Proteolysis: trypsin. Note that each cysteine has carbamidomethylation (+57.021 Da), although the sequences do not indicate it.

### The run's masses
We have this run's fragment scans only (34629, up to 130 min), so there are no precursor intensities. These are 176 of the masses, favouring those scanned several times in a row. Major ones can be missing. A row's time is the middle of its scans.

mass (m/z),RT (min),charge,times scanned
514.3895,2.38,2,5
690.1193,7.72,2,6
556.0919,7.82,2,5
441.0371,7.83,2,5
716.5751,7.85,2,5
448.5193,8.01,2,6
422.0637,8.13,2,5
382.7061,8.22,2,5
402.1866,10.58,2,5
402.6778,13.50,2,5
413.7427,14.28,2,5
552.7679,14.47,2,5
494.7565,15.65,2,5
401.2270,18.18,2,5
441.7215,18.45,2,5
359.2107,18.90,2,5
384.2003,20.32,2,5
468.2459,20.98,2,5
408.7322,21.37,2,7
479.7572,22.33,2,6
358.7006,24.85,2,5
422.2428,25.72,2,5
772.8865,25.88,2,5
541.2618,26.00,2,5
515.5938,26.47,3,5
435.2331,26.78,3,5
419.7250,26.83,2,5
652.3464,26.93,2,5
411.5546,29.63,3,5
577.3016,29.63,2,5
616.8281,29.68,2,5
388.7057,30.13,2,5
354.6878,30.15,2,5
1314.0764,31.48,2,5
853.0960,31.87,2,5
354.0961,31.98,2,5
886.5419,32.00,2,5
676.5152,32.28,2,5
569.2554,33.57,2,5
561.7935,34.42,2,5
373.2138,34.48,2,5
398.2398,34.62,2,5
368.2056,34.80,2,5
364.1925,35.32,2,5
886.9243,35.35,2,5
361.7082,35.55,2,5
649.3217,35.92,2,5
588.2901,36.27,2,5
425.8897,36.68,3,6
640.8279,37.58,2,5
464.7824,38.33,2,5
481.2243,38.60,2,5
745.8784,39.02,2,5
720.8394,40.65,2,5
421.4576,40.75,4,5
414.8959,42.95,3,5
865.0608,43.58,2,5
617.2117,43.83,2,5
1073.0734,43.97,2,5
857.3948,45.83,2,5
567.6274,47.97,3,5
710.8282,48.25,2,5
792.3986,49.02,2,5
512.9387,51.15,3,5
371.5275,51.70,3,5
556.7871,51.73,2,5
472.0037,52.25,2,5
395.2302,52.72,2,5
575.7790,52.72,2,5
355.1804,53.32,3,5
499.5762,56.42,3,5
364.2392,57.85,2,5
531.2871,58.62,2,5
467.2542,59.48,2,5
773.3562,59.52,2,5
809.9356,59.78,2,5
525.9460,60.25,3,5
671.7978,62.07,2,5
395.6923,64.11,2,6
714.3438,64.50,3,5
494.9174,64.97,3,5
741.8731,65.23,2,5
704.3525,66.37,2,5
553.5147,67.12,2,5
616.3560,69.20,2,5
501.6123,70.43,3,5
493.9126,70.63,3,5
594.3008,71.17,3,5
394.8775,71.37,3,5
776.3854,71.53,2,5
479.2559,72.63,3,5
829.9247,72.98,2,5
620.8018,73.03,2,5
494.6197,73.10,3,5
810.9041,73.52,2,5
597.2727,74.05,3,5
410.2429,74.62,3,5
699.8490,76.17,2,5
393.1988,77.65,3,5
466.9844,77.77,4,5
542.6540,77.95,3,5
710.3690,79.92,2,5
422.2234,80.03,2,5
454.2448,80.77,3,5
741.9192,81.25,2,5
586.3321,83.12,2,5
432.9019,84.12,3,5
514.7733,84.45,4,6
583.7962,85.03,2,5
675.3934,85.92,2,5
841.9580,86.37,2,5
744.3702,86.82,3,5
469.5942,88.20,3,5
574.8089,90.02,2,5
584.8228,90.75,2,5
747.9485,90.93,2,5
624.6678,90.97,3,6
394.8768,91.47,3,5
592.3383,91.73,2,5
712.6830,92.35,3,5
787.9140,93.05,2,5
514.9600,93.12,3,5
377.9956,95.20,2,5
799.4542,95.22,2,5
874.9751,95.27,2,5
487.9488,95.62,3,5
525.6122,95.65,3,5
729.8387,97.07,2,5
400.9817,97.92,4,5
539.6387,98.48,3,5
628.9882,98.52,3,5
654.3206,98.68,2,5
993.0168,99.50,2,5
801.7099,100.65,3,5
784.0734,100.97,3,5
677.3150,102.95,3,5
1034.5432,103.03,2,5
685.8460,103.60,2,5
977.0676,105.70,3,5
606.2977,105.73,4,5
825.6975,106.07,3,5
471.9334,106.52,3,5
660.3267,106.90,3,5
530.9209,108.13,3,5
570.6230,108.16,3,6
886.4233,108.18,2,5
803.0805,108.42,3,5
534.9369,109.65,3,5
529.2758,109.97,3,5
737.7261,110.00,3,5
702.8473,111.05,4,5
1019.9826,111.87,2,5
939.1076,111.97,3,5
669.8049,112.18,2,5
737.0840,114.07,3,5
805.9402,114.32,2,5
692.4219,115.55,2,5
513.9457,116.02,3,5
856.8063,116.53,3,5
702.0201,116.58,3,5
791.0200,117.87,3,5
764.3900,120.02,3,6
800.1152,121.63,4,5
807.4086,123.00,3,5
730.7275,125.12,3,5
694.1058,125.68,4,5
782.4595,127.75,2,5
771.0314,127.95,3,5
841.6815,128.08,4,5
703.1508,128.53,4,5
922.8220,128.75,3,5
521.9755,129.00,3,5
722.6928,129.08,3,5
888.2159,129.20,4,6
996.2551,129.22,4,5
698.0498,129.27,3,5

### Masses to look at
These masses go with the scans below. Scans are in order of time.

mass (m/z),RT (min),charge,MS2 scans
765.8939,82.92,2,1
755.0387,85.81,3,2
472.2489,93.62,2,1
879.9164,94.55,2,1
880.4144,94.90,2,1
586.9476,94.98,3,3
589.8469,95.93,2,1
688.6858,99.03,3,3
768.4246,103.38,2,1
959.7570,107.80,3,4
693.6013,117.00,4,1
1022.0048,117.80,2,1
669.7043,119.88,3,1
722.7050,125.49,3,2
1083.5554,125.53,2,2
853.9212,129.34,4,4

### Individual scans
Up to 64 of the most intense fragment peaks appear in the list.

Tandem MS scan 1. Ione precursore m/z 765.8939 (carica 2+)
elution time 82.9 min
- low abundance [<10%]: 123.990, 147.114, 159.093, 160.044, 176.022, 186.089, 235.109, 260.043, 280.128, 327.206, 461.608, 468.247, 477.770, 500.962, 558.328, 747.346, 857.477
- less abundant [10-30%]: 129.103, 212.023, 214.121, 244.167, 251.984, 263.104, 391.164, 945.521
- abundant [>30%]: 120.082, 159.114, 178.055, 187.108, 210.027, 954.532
Match: SVFDQPEAVATAAPK (fairly confident)
Fragment assignments:
120.082 → imm F
129.103 → y1-H2O+
147.114 → y1+
159.114 → a2+
187.108 → b2+
235.109 → internal-FD-CO
244.167 → y2+
263.104 → internal-FD
391.164 → internal-FDQ
468.247 → internal-PEAVA
477.770 → y10++
558.328 → y6+
857.477 → y9+
954.532 → y10+

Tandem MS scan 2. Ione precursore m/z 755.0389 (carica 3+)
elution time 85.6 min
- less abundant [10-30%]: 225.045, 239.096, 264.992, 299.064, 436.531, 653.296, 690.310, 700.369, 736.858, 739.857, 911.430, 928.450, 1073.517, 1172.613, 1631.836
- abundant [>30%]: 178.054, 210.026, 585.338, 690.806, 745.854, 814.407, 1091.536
Match: LKLGDMDQATVYNNDPAAQAK (fairly confident)
Fragment assignments:
585.338 → y6+
700.369 → y7+
736.858 → y14-H2O++
745.854 → y14++
814.407 → y8+
911.430 → y9-NH3+
928.450 → y9+
1073.517 → b10+
1172.613 → b11+

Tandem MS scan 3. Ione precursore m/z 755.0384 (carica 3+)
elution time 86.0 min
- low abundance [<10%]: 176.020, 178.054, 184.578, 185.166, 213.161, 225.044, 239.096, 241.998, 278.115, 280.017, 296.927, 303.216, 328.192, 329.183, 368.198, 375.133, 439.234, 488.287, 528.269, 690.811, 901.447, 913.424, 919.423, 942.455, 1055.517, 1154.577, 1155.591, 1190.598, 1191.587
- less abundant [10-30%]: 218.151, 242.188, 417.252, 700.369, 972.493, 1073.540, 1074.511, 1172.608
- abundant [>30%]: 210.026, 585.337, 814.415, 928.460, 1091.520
The same precursor as scan 2 and at about the same time. Recurring here: scan 2's b10+, b11+, y6+, y7+, y8+ and y9+.
Match: LKLGDMDQATVYNNDPAAQAK (confident)
Fragment assignments:
218.151 → y2+
242.188 → b2+
278.115 → internal-YN
329.183 → y3-NH3+
368.198 → internal-PAAQ
417.252 → y4+
439.234 → internal-PAAQA
488.287 → y5+
528.269 → b10-H2O++
585.337 → y6+
700.369 → y7+
814.415 → y8+
901.447 → b8+
928.460 → y9+
972.493 → b9+
1055.517 → b10-H2O+
1073.540 → b10+
1074.511 → y10-NH3+
1091.520 → y10+
1155.591 → b11-NH3+
1172.608 → b11+
1190.598 → y11+

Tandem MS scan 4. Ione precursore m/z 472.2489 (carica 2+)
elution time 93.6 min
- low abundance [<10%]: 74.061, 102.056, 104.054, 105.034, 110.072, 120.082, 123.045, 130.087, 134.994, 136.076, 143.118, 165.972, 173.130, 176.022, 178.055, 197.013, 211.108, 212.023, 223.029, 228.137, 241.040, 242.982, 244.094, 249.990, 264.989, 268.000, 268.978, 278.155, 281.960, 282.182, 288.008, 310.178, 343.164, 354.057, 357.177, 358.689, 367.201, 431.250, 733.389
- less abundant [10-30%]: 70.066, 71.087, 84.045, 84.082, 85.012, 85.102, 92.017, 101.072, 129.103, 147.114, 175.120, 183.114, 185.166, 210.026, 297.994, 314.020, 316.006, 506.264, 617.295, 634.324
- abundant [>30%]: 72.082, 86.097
Match: [Gln->pyro-Glu]-QVVQDLMK (confident)
Fragment assignments:
72.082 → imm V
84.045 → a1+
84.082 → imm K-NH3
86.097 → imm L/I
101.072 → imm Q
104.054 → imm M
129.103 → y1-H2O+
130.087 → y1-NH3+
147.114 → y1+
183.114 → a2+
211.108 → b2+
228.137 → internal-VQ
244.094 → internal-QD
278.155 → y2+
282.182 → a3+
310.178 → b3+
343.164 → internal-VQD
357.177 → internal-QDL
358.689 → y6-NH3++
367.201 → y6++
506.264 → y4+
617.295 → y5-NH3+
634.324 → y5+
733.389 → y6+

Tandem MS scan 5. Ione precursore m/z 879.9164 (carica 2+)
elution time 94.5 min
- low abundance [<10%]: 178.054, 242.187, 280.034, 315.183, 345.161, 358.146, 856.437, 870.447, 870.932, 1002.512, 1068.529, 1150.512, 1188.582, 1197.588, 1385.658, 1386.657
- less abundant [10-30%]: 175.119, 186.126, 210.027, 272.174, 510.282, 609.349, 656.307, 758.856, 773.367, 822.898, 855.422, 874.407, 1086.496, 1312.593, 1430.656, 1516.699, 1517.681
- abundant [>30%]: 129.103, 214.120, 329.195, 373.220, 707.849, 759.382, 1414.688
Match: NVMPEWKDPAFDPGR (confident)
Fragment assignments:
175.119 → y1+
186.126 → a2+
214.120 → b2+
315.183 → internal-WK
329.195 → y3+
345.161 → b3+
358.146 → internal-MPE
656.307 → internal-PEWKD
707.849 → y12++
759.382 → y7+
773.367 → y13++
822.898 → y14++
874.407 → y8+
1002.512 → y9+
1188.582 → y10+
1414.688 → y12+
1430.656 → b12+
Likely co-fragmented peptide: LKGFDENVMDVHPTR/2 at m/z 879.44, with b2+ 242.187, y3+ 373.220, y4+ 510.282, y5+ 609.349, y7+ 855.422, y9+ 1068.529, y11+ 1312.593, b12+ 1385.658, y13+ 1516.699

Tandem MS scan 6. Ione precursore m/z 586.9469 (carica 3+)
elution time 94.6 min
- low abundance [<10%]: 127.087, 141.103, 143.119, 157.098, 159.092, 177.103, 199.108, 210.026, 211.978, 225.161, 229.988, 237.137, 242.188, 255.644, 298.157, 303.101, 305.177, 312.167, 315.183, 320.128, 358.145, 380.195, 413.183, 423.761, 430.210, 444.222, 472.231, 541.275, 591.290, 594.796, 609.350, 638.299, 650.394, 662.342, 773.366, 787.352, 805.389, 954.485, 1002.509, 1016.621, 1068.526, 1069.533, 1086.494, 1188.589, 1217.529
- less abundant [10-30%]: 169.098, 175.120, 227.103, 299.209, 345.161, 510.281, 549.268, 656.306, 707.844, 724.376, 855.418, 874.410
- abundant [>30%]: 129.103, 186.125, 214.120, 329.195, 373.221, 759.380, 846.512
Same neutral mass as scan 5, in a different charge state and at about the same time. Recurring here: scan 5's y1+, y3+, y7+, y8+, y9+, y10+, y12++ and y13++.
Match: NVMPEWKDPAFDPGR (confident)
Fragment assignments:
141.103 → internal-PA-CO
159.092 → imm W
169.098 → internal-PA
175.120 → y1+
186.125 → a2+
199.108 → internal-PE-CO
214.120 → b2+
227.103 → internal-PE
312.167 → y3-NH3+
315.183 → internal-WK
329.195 → y3+
345.161 → b3+
358.145 → internal-MPE
380.195 → y7++
413.183 → internal-PEW
430.210 → internal-WKD
444.222 → y4+
472.231 → y12+++
591.290 → y5+
594.796 → y10++
656.306 → internal-PEWKD
707.844 → y12++
759.380 → y7+
773.366 → y13++
874.410 → y8+
1002.509 → y9+
1188.589 → y10+
Likely co-fragmented peptide: LKGFDENVMDVHPTR/3 at m/z 586.63, with b2+ 242.188, b3+ 299.209, y3+ 373.221, y4+ 510.281, y5+ 609.350, y6+ 724.376, y7+ 855.418, y8+ 954.485, y9+ 1068.526

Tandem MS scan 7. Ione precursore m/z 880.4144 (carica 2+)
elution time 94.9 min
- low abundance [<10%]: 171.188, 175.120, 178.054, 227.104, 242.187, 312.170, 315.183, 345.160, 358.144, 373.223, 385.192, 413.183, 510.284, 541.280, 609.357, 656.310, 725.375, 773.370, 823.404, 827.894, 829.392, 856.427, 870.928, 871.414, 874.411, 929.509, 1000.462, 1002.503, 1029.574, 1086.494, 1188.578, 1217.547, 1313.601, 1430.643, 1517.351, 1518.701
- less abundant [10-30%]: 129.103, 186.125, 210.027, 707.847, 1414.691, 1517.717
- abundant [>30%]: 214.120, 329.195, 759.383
Match: NVMPEWKDPAFDPGR isolated at M+1 (fairly confident)
Fragment assignments:
175.120 → y1+
186.125 → a2+
214.120 → b2+
227.104 → internal-PE
312.170 → y3-NH3+
315.183 → internal-WK
329.195 → y3+
345.160 → b3+
358.144 → internal-MPE
413.183 → internal-PEW
541.280 → internal-PEWK
656.310 → internal-PEWKD
707.847 → y12++
759.383 → y7+
773.370 → y13++
870.928 → p-H2O++
871.414 → p-NH3++
874.411 → y8+
1000.462 → b8+
1002.503 → y9+
1188.578 → y10+
1414.691 → y12+
1430.643 → b12+

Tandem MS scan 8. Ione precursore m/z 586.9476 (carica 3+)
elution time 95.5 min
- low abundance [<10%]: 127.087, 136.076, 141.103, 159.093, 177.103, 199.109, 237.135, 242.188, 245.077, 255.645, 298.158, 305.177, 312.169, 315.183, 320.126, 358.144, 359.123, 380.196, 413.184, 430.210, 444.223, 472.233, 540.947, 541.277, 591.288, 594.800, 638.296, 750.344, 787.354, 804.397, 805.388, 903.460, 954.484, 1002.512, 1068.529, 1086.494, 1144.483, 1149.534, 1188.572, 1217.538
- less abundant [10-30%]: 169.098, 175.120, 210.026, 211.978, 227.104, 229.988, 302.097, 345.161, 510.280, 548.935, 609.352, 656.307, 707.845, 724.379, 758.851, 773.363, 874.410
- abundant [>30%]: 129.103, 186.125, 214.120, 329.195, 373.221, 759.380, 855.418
Same precursor as scan 6. Recurring here: that scan's y7+, y7++, y8+, y9+, y10++, y12++, y12+++ and y13++.
Match: NVMPEWKDPAFDPGR (confident)
Fragment assignments:
141.103 → internal-PA-CO
159.093 → imm W
169.098 → internal-PA
175.120 → y1+
186.125 → a2+
199.109 → internal-PE-CO
214.120 → b2+
227.104 → internal-PE
312.169 → y3-NH3+
315.183 → internal-WK
329.195 → y3+
345.161 → b3+
358.144 → internal-MPE
380.196 → y7++
413.184 → internal-PEW
430.210 → internal-WKD
444.223 → y4+
472.233 → y12+++
541.277 → internal-PEWK
548.935 → y14+++
591.288 → y5+
594.800 → y10++
656.307 → internal-PEWKD
707.845 → y12++
759.380 → y7+
773.363 → y13++
874.410 → y8+
1002.512 → y9+
Likely co-fragmented peptide: LKGFDENVMDVHPTR/3 at m/z 586.63, with b2+ 242.188, y3+ 373.221, y4+ 510.280, y5+ 609.352, y6+ 724.379, b7+ 804.397, y7+ 855.418, b8+ 903.460, y8+ 954.484, y9+ 1068.529, b10+ 1149.534

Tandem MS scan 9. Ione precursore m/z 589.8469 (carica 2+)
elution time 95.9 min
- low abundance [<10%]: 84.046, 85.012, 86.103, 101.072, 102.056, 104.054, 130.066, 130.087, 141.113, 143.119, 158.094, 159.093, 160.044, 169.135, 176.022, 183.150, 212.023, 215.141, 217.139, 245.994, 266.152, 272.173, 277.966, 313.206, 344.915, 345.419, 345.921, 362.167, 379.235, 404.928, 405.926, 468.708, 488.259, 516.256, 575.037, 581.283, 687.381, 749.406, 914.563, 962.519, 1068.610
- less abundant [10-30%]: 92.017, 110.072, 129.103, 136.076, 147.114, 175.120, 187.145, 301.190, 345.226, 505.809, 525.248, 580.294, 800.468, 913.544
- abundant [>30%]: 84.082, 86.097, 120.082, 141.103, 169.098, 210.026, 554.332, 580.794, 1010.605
Match: APPLLNLDGIR (confident)
Fragment assignments:
86.097 → imm L/I
141.103 → a2+
158.094 → y1-NH3+
169.098 → b2+
175.120 → y1+
266.152 → b3+
345.226 → y3+
379.235 → b4+
505.809 → y9++
554.332 → y10++
687.381 → y6+
800.468 → y7+
913.544 → y8+
1010.605 → y9+

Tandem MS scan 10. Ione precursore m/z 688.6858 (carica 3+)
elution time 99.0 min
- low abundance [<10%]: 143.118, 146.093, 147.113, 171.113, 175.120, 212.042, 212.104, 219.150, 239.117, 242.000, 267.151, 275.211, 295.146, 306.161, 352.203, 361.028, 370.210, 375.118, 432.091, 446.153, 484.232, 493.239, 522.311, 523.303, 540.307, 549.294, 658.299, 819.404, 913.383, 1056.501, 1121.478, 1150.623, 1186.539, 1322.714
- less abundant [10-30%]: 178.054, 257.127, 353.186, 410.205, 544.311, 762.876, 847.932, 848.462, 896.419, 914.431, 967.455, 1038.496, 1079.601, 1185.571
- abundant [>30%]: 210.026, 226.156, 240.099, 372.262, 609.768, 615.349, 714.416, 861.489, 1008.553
Match: QQLGLSDGDAAFFVAGDPKK (confident)
Fragment assignments:
143.118 → internal-LG-CO
147.113 → y1+
171.113 → internal-LG
226.156 → internal-PK
239.117 → b2-H2O+
240.099 → b2-NH3+
257.127 → b2+
267.151 → internal-FF-CO
275.211 → y2+
295.146 → internal-FF
352.203 → b3-H2O+
353.186 → b3-NH3+
370.210 → b3+
372.262 → y3+
375.118 → internal-SDGD
410.205 → b4-NH3+
522.311 → b5-H2O+
540.307 → b5+
544.311 → y5+
615.349 → y6+
714.416 → y7+
762.876 → y15++
819.404 → y16++
847.932 → y17++
861.489 → y8+
896.419 → b9-H2O+
914.431 → b9+
967.455 → b10-H2O+
1008.553 → y9+
1038.496 → b11-H2O+
1056.501 → b11+
1079.601 → y10+
1150.623 → y11+
1185.571 → b12-H2O+
1186.539 → b12-NH3+

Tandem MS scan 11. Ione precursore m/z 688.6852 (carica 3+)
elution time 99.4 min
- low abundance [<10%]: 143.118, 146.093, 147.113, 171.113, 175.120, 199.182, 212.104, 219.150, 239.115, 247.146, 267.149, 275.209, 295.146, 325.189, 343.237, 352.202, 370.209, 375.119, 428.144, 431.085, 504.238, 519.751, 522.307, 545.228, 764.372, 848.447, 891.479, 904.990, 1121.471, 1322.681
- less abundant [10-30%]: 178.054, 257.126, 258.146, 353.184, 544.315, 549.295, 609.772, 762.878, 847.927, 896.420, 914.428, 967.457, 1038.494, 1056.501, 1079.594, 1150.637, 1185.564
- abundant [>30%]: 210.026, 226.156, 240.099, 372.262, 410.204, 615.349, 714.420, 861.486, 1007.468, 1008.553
Same precursor as scan 10 and at about the same time. Shared peaks include that scan's y6+, y7+, y8+, y9+, y10+, y11+, y15++ and y17++.
Match: QQLGLSDGDAAFFVAGDPKK (confident)
Fragment assignments:
143.118 → internal-LG-CO
147.113 → y1+
171.113 → internal-LG
219.150 → internal-FV-CO
226.156 → internal-PK
239.115 → b2-H2O+
240.099 → b2-NH3+
247.146 → internal-FV
257.126 → b2+
258.146 → internal-GLS
267.149 → internal-FF-CO
275.209 → y2+
295.146 → internal-FF
352.202 → b3-H2O+
353.184 → b3-NH3+
370.209 → b3+
372.262 → y3+
375.119 → internal-SDGD
410.204 → b4-NH3+
522.307 → b5-H2O+
544.315 → y5+
615.349 → y6+
714.420 → y7+
762.878 → y15++
847.927 → y17++
861.486 → y8+
896.420 → b9-H2O+
914.428 → b9+
967.457 → b10-H2O+
1008.553 → y9+
1038.494 → b11-H2O+
1056.501 → b11+
1079.594 → y10+
1150.637 → y11+
1185.564 → b12-H2O+
1322.681 → y13+

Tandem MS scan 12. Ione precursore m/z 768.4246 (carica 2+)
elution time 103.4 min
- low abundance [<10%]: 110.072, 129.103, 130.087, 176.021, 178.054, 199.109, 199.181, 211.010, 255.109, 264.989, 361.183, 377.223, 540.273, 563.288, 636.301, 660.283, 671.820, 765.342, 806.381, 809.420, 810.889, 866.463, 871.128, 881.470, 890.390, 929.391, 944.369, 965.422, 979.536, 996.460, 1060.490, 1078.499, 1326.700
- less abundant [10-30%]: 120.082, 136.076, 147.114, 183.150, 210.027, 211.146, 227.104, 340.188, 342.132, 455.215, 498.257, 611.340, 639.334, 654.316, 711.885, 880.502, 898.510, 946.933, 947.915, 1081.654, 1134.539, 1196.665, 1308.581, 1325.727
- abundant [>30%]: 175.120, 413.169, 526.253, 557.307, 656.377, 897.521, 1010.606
Match: LPEDAIQLVPVADR (confident)
Fragment assignments:
175.120 → y1+
183.150 → a2+
199.109 → internal-PE-CO
211.146 → b2+
227.104 → internal-PE
340.188 → b3+
342.132 → internal-PED
361.183 → y3+
413.169 → internal-PEDA
455.215 → b4+
498.257 → a5+
526.253 → b5+
540.273 → y5-NH3+
557.307 → y5+
611.340 → a6+
639.334 → b6+
654.316 → internal-PEDAIQ
656.377 → y6+
711.885 → y13++
880.502 → y8-NH3+
897.521 → y8+
1010.606 → y9+
1081.654 → y10+
1196.665 → y11+
1325.727 → y12+

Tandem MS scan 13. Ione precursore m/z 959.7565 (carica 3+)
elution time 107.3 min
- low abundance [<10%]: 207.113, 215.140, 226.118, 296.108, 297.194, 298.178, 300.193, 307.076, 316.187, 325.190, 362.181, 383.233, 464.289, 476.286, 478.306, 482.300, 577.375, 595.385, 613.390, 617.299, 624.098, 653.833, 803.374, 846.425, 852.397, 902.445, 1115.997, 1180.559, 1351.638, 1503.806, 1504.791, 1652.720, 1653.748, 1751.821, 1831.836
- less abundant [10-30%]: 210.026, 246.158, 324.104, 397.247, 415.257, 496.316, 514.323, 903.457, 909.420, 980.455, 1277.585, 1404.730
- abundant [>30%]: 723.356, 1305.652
Match: YCPAGVYEWVDADGNSIAGEPGHADAR (fairly confident)
Fragment assignments:
226.118 → internal-PAG
246.158 → y2+
296.108 → a2+
324.104 → b2+
325.190 → internal-PAGV
362.181 → y7++
723.356 → y7+
852.397 → y8+
909.420 → y9+
980.455 → y10+
1180.559 → y12+
1277.585 → y25++
1351.638 → y14+
1652.720 → y17+
Likely co-fragmented peptide: TITVVVPFSAGGPTDTVTR/2 at m/z 959.52, with b2+ 215.140, b3+ 316.187, b4+ 415.257, y4+ 476.286, b5+ 514.323, b6+ 613.390, y9+ 903.457, y13+ 1305.652

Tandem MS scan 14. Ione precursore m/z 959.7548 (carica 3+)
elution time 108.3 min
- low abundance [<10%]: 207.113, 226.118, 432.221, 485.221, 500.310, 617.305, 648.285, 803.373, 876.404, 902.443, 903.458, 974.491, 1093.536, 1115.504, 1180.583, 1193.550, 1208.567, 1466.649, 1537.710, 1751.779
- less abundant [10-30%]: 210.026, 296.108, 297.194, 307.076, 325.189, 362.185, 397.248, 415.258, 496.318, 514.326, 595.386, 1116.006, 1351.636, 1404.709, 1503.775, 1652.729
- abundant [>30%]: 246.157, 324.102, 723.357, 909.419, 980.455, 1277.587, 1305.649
Same precursor as scan 13. Recurring here: scan 13's y7+, y7++, y9+, y10+, y12+, y14+, y17+ and y25++.
Match: YCPAGVYEWVDADGNSIAGEPGHADAR (confident)
Fragment assignments:
226.118 → internal-PAG
246.157 → y2+
296.108 → a2+
324.102 → b2+
325.189 → internal-PAGV
362.185 → y7++
432.221 → y4+
648.285 → b6+
723.357 → y7+
876.404 → y18++
909.419 → y9+
980.455 → y10+
1093.536 → y11+
1115.504 → y21++
1116.006 → y21++ iso1
1180.583 → y12+
1193.550 → y23++
1277.587 → y25++
1351.636 → y14+
1466.649 → y15+
1537.710 → y16+
1652.729 → y17+
1751.779 → y18+

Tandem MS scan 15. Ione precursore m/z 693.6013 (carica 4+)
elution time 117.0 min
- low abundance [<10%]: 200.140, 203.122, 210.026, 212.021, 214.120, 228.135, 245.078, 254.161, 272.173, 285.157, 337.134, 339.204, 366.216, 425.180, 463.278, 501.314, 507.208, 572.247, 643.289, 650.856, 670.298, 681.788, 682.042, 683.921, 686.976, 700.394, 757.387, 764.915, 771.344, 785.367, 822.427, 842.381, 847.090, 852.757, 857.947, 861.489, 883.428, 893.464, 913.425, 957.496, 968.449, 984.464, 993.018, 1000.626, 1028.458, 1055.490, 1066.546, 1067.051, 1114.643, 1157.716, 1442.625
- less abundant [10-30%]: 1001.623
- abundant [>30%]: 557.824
Match: unidentified

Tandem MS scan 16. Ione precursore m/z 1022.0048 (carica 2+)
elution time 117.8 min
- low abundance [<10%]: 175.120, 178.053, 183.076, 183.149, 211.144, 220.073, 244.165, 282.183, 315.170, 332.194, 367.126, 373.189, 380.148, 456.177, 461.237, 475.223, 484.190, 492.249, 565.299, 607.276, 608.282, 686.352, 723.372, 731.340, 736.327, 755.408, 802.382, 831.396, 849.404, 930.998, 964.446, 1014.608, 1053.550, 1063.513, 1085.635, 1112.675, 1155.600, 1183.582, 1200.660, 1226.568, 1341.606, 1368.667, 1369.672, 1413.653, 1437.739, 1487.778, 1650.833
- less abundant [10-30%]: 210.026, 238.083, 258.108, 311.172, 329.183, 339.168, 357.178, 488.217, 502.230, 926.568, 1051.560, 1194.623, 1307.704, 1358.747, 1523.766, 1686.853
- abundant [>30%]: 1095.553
Match: EAGVYSEIVPFQSAAEAFK (confident)
Fragment assignments:
183.076 → b2-H2O+
258.108 → b3+
329.183 → a4+
339.168 → b4-H2O+
357.178 → b4+
373.189 → internal-PFQ
380.148 → internal-YSE
502.230 → b5-H2O+
565.299 → y5+
607.276 → b6+
723.372 → y7+
736.327 → b7+
831.396 → b8-H2O+
849.404 → b8+
1095.553 → y10+
1194.623 → y11+
1307.704 → y12+
1523.766 → y14+
1686.853 → y15+

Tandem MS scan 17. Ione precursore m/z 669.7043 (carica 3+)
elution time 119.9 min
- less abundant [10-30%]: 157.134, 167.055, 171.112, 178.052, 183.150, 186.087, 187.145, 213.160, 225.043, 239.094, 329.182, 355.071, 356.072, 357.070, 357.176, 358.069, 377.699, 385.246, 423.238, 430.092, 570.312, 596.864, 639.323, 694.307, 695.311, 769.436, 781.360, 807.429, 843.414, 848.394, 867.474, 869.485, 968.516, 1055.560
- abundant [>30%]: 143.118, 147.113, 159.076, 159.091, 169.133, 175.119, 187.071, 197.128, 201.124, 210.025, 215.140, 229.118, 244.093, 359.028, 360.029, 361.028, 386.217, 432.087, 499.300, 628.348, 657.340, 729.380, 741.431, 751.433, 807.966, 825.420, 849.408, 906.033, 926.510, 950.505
Match: TAHLFSPITLGQLELPNR (confident)
Fragment assignments:
175.119 → y1+
377.699 → b7++
385.246 → internal-ITLG
386.217 → y3+
423.238 → b4+
499.300 → y4+
570.312 → b5+
628.348 → y5+
639.323 → b6-H2O+
657.340 → b6+
741.431 → y6+
867.474 → b8+
869.485 → y7+
926.510 → y8+
950.505 → b9-H2O+
968.516 → b9+

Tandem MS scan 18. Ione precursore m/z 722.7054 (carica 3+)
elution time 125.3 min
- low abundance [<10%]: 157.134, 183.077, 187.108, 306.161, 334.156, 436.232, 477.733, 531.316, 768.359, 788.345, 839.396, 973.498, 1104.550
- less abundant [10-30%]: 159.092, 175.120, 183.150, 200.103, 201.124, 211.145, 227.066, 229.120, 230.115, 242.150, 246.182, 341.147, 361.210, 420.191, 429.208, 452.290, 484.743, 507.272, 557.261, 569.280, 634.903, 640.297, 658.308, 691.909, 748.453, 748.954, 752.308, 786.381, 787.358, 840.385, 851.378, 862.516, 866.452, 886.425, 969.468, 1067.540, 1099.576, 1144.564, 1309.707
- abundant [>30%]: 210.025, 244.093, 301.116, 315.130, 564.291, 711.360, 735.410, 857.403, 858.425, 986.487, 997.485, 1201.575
Match: AQDIETQAPILQFFGANFR (confident)
Fragment assignments:
175.120 → y1+
183.077 → b2-NH3+
183.150 → internal-PI-CO
200.103 → b2+
201.124 → internal-DI-CO
211.145 → internal-PI
229.120 → internal-DI
230.115 → internal-TQ
242.150 → internal-LQ
244.093 → internal-QD
315.130 → b3+
436.232 → y3+
452.290 → internal-PILQ
507.272 → y4+
557.261 → b5+
564.291 → y5+
640.297 → b6-H2O+
658.308 → b6+
711.360 → y6+
768.359 → b7-H2O+
839.396 → b8-H2O+
840.385 → b8-NH3+
857.403 → b8+
858.425 → y7+
969.468 → y8-NH3+
986.487 → y8+
1067.540 → b10+
1099.576 → y9+
1309.707 → y11+

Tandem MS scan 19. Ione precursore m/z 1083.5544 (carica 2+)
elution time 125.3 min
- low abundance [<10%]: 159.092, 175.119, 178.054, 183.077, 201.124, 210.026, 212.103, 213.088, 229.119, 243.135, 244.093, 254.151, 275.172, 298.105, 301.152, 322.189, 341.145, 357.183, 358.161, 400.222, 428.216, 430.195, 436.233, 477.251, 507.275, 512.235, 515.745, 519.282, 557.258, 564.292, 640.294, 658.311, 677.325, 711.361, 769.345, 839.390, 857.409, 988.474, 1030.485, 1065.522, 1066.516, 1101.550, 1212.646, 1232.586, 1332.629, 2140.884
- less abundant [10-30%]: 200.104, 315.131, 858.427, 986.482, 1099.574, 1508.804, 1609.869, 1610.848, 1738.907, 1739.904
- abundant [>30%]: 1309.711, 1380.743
The same neutral mass as scan 18, at another charge and at about the same time. The peaks in common include scan 18's y3+, y4+, y5+, y6+, y7+, y8+, y9+ and y11+.
Match: AQDIETQAPILQFFGANFR (confident)
Fragment assignments:
175.119 → y1+
183.077 → b2-NH3+
200.104 → b2+
201.124 → internal-DI-CO
229.119 → internal-DI
243.135 → internal-IE
244.093 → internal-QD
298.105 → b3-NH3+
301.152 → internal-TQA
315.131 → b3+
322.189 → y2+
358.161 → internal-DIE
400.222 → a4+
428.216 → b4+
430.195 → internal-ETQA
436.233 → y3+
507.275 → y4+
557.258 → b5+
564.292 → y5+
640.294 → b6-H2O+
658.311 → b6+
711.361 → y6+
769.345 → b7-NH3+
839.390 → b8-H2O+
857.409 → b8+
858.427 → y7+
986.482 → y8+
1099.574 → y9+
1212.646 → y10+
1309.711 → y11+
1380.743 → y12+
1508.804 → y13+
1609.869 → y14+
1738.907 → y15+
1739.904 → y15+ iso1

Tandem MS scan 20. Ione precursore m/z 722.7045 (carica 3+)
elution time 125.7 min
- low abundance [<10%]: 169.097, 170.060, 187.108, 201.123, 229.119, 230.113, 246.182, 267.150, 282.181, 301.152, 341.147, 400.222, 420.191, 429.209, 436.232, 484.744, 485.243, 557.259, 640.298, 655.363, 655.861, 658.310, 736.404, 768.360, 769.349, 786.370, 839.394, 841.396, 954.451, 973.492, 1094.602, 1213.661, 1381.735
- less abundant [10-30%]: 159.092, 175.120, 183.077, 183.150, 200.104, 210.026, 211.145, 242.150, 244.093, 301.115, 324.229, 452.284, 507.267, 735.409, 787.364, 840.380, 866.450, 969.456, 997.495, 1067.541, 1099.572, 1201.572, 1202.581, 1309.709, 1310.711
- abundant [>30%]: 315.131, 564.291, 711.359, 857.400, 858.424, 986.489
Same neutral mass as scan 19, at another charge and at about the same time. Shared peaks include scan 19's y3+, y4+, y5+, y6+, y7+, y8+, y9+ and y11+.
Match: AQDIETQAPILQFFGANFR (confident)
Fragment assignments:
169.097 → internal-AP
175.120 → y1+
183.077 → b2-NH3+
183.150 → internal-PI-CO
200.104 → b2+
201.123 → internal-DI-CO
211.145 → internal-PI
229.119 → internal-DI
230.113 → internal-TQ
242.150 → internal-LQ
282.181 → internal-API
301.152 → internal-TQA
315.131 → b3+
324.229 → internal-PIL
436.232 → y3+
507.267 → y4+
557.259 → b5+
564.291 → y5+
640.298 → b6-H2O+
655.363 → y11++
658.310 → b6+
711.359 → y6+
768.360 → b7-H2O+
786.370 → b7+
839.394 → b8-H2O+
840.380 → b8-NH3+
841.396 → y7-NH3+
857.400 → b8+
858.424 → y7+
954.451 → b9+
969.456 → y8-NH3+
986.489 → y8+
1067.541 → b10+
1099.572 → y9+
1309.709 → y11+
1310.711 → y11+ iso1
Likely co-fragmented peptide: DQGFMMGFGIDVK/2 at m/z 722.83, with b2+ 244.093, y2+ 246.182, b3+ 301.115, y7+ 735.409, y8+ 866.450, y9+ 997.495, y11+ 1201.572

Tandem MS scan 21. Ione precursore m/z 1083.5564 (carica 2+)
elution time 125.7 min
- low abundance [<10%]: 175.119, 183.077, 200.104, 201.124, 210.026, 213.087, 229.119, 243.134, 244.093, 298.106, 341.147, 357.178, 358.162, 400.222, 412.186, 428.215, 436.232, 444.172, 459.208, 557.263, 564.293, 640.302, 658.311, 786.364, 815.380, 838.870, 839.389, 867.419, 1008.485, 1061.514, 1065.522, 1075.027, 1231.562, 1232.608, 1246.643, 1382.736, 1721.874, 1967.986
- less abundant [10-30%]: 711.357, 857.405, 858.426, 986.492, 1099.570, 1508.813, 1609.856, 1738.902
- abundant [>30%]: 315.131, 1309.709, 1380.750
The same neutral mass as scan 18, at another charge and at about the same time. The peaks in common include scan 18's y1+, y3+, y5+, y6+, y7+, y8+, y9+ and y11+.
Match: AQDIETQAPILQFFGANFR (confident)
Fragment assignments:
175.119 → y1+
183.077 → b2-NH3+
200.104 → b2+
201.124 → internal-DI-CO
229.119 → internal-DI
243.134 → internal-IE
244.093 → internal-QD
298.106 → b3-NH3+
315.131 → b3+
357.178 → internal-QDI
358.162 → internal-DIE
400.222 → a4+
428.215 → b4+
436.232 → y3+
459.208 → internal-DIET
557.263 → b5+
564.293 → y5+
640.302 → b6-H2O+
658.311 → b6+
711.357 → y6+
786.364 → b7+
839.389 → b8-H2O+
857.405 → b8+
858.426 → y7+
986.492 → y8+
1099.570 → y9+
1309.709 → y11+
1380.750 → y12+
1508.813 → y13+
1609.856 → y14+
1721.874 → y15-NH3+
1738.902 → y15+

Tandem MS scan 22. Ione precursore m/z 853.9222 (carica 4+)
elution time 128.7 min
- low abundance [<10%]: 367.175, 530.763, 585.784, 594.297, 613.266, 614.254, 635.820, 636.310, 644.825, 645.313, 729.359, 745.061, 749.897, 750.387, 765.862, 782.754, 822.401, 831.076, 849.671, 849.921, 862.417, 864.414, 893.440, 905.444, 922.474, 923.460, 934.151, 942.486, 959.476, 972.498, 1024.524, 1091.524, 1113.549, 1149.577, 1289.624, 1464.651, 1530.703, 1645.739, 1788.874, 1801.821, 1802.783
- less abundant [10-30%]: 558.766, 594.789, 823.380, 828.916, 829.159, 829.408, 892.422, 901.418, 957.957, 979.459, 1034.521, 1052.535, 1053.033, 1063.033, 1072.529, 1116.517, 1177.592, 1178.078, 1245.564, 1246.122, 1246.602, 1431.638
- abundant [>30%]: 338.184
Match: TPNGENPLVHGATPILGVDVWEHSYYIDYR (confident)
Fragment assignments:
338.184 → y2+
367.175 → internal-HGAT
558.766 → b11++
585.784 → b12-NH3++
594.297 → b12++
613.266 → b6+
635.820 → b13-H2O++
636.310 → b13-NH3++
644.825 → b13++
729.359 → y5+
749.897 → b15++
765.862 → y11++
823.380 → b8+
831.076 → y21+++
849.671 → p-NH3++++
849.921 → p-NH3++++ iso1
892.422 → y6+
901.418 → y14++
905.444 → b9-NH3+
922.474 → b9+
934.151 → y24+++
957.957 → y15++
979.459 → y7+
1063.033 → y17++
1113.549 → y18++
1116.517 → y8+
1177.592 → y20++
1245.564 → y9+
1246.122 → y21++
1431.638 → y10+
1530.703 → y11+
1645.739 → y12+
1801.821 → y14+

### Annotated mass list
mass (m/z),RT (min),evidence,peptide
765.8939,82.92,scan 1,SVFDQPEAVATAAPK
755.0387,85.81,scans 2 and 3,LKLGDMDQATVYNNDPAAQAK
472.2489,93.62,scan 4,[Gln->pyro-Glu]-QVVQDLMK
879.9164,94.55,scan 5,NVMPEWKDPAFDPGR
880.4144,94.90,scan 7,NVMPEWKDPAFDPGR isolated at M+1
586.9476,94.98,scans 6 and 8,NVMPEWKDPAFDPGR
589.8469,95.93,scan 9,APPLLNLDGIR
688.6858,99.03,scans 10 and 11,QQLGLSDGDAAFFVAGDPKK
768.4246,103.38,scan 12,LPEDAIQLVPVADR
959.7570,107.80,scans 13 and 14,YCPAGVYEWVDADGNSIAGEPGHADAR
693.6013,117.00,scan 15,no label
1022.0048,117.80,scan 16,EAGVYSEIVPFQSAAEAFK
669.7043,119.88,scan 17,TAHLFSPITLGQLELPNR
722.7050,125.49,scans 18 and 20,AQDIETQAPILQFFGANFR
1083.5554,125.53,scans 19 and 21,AQDIETQAPILQFFGANFR
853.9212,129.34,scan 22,TPNGENPLVHGATPILGVDVWEHSYYIDYR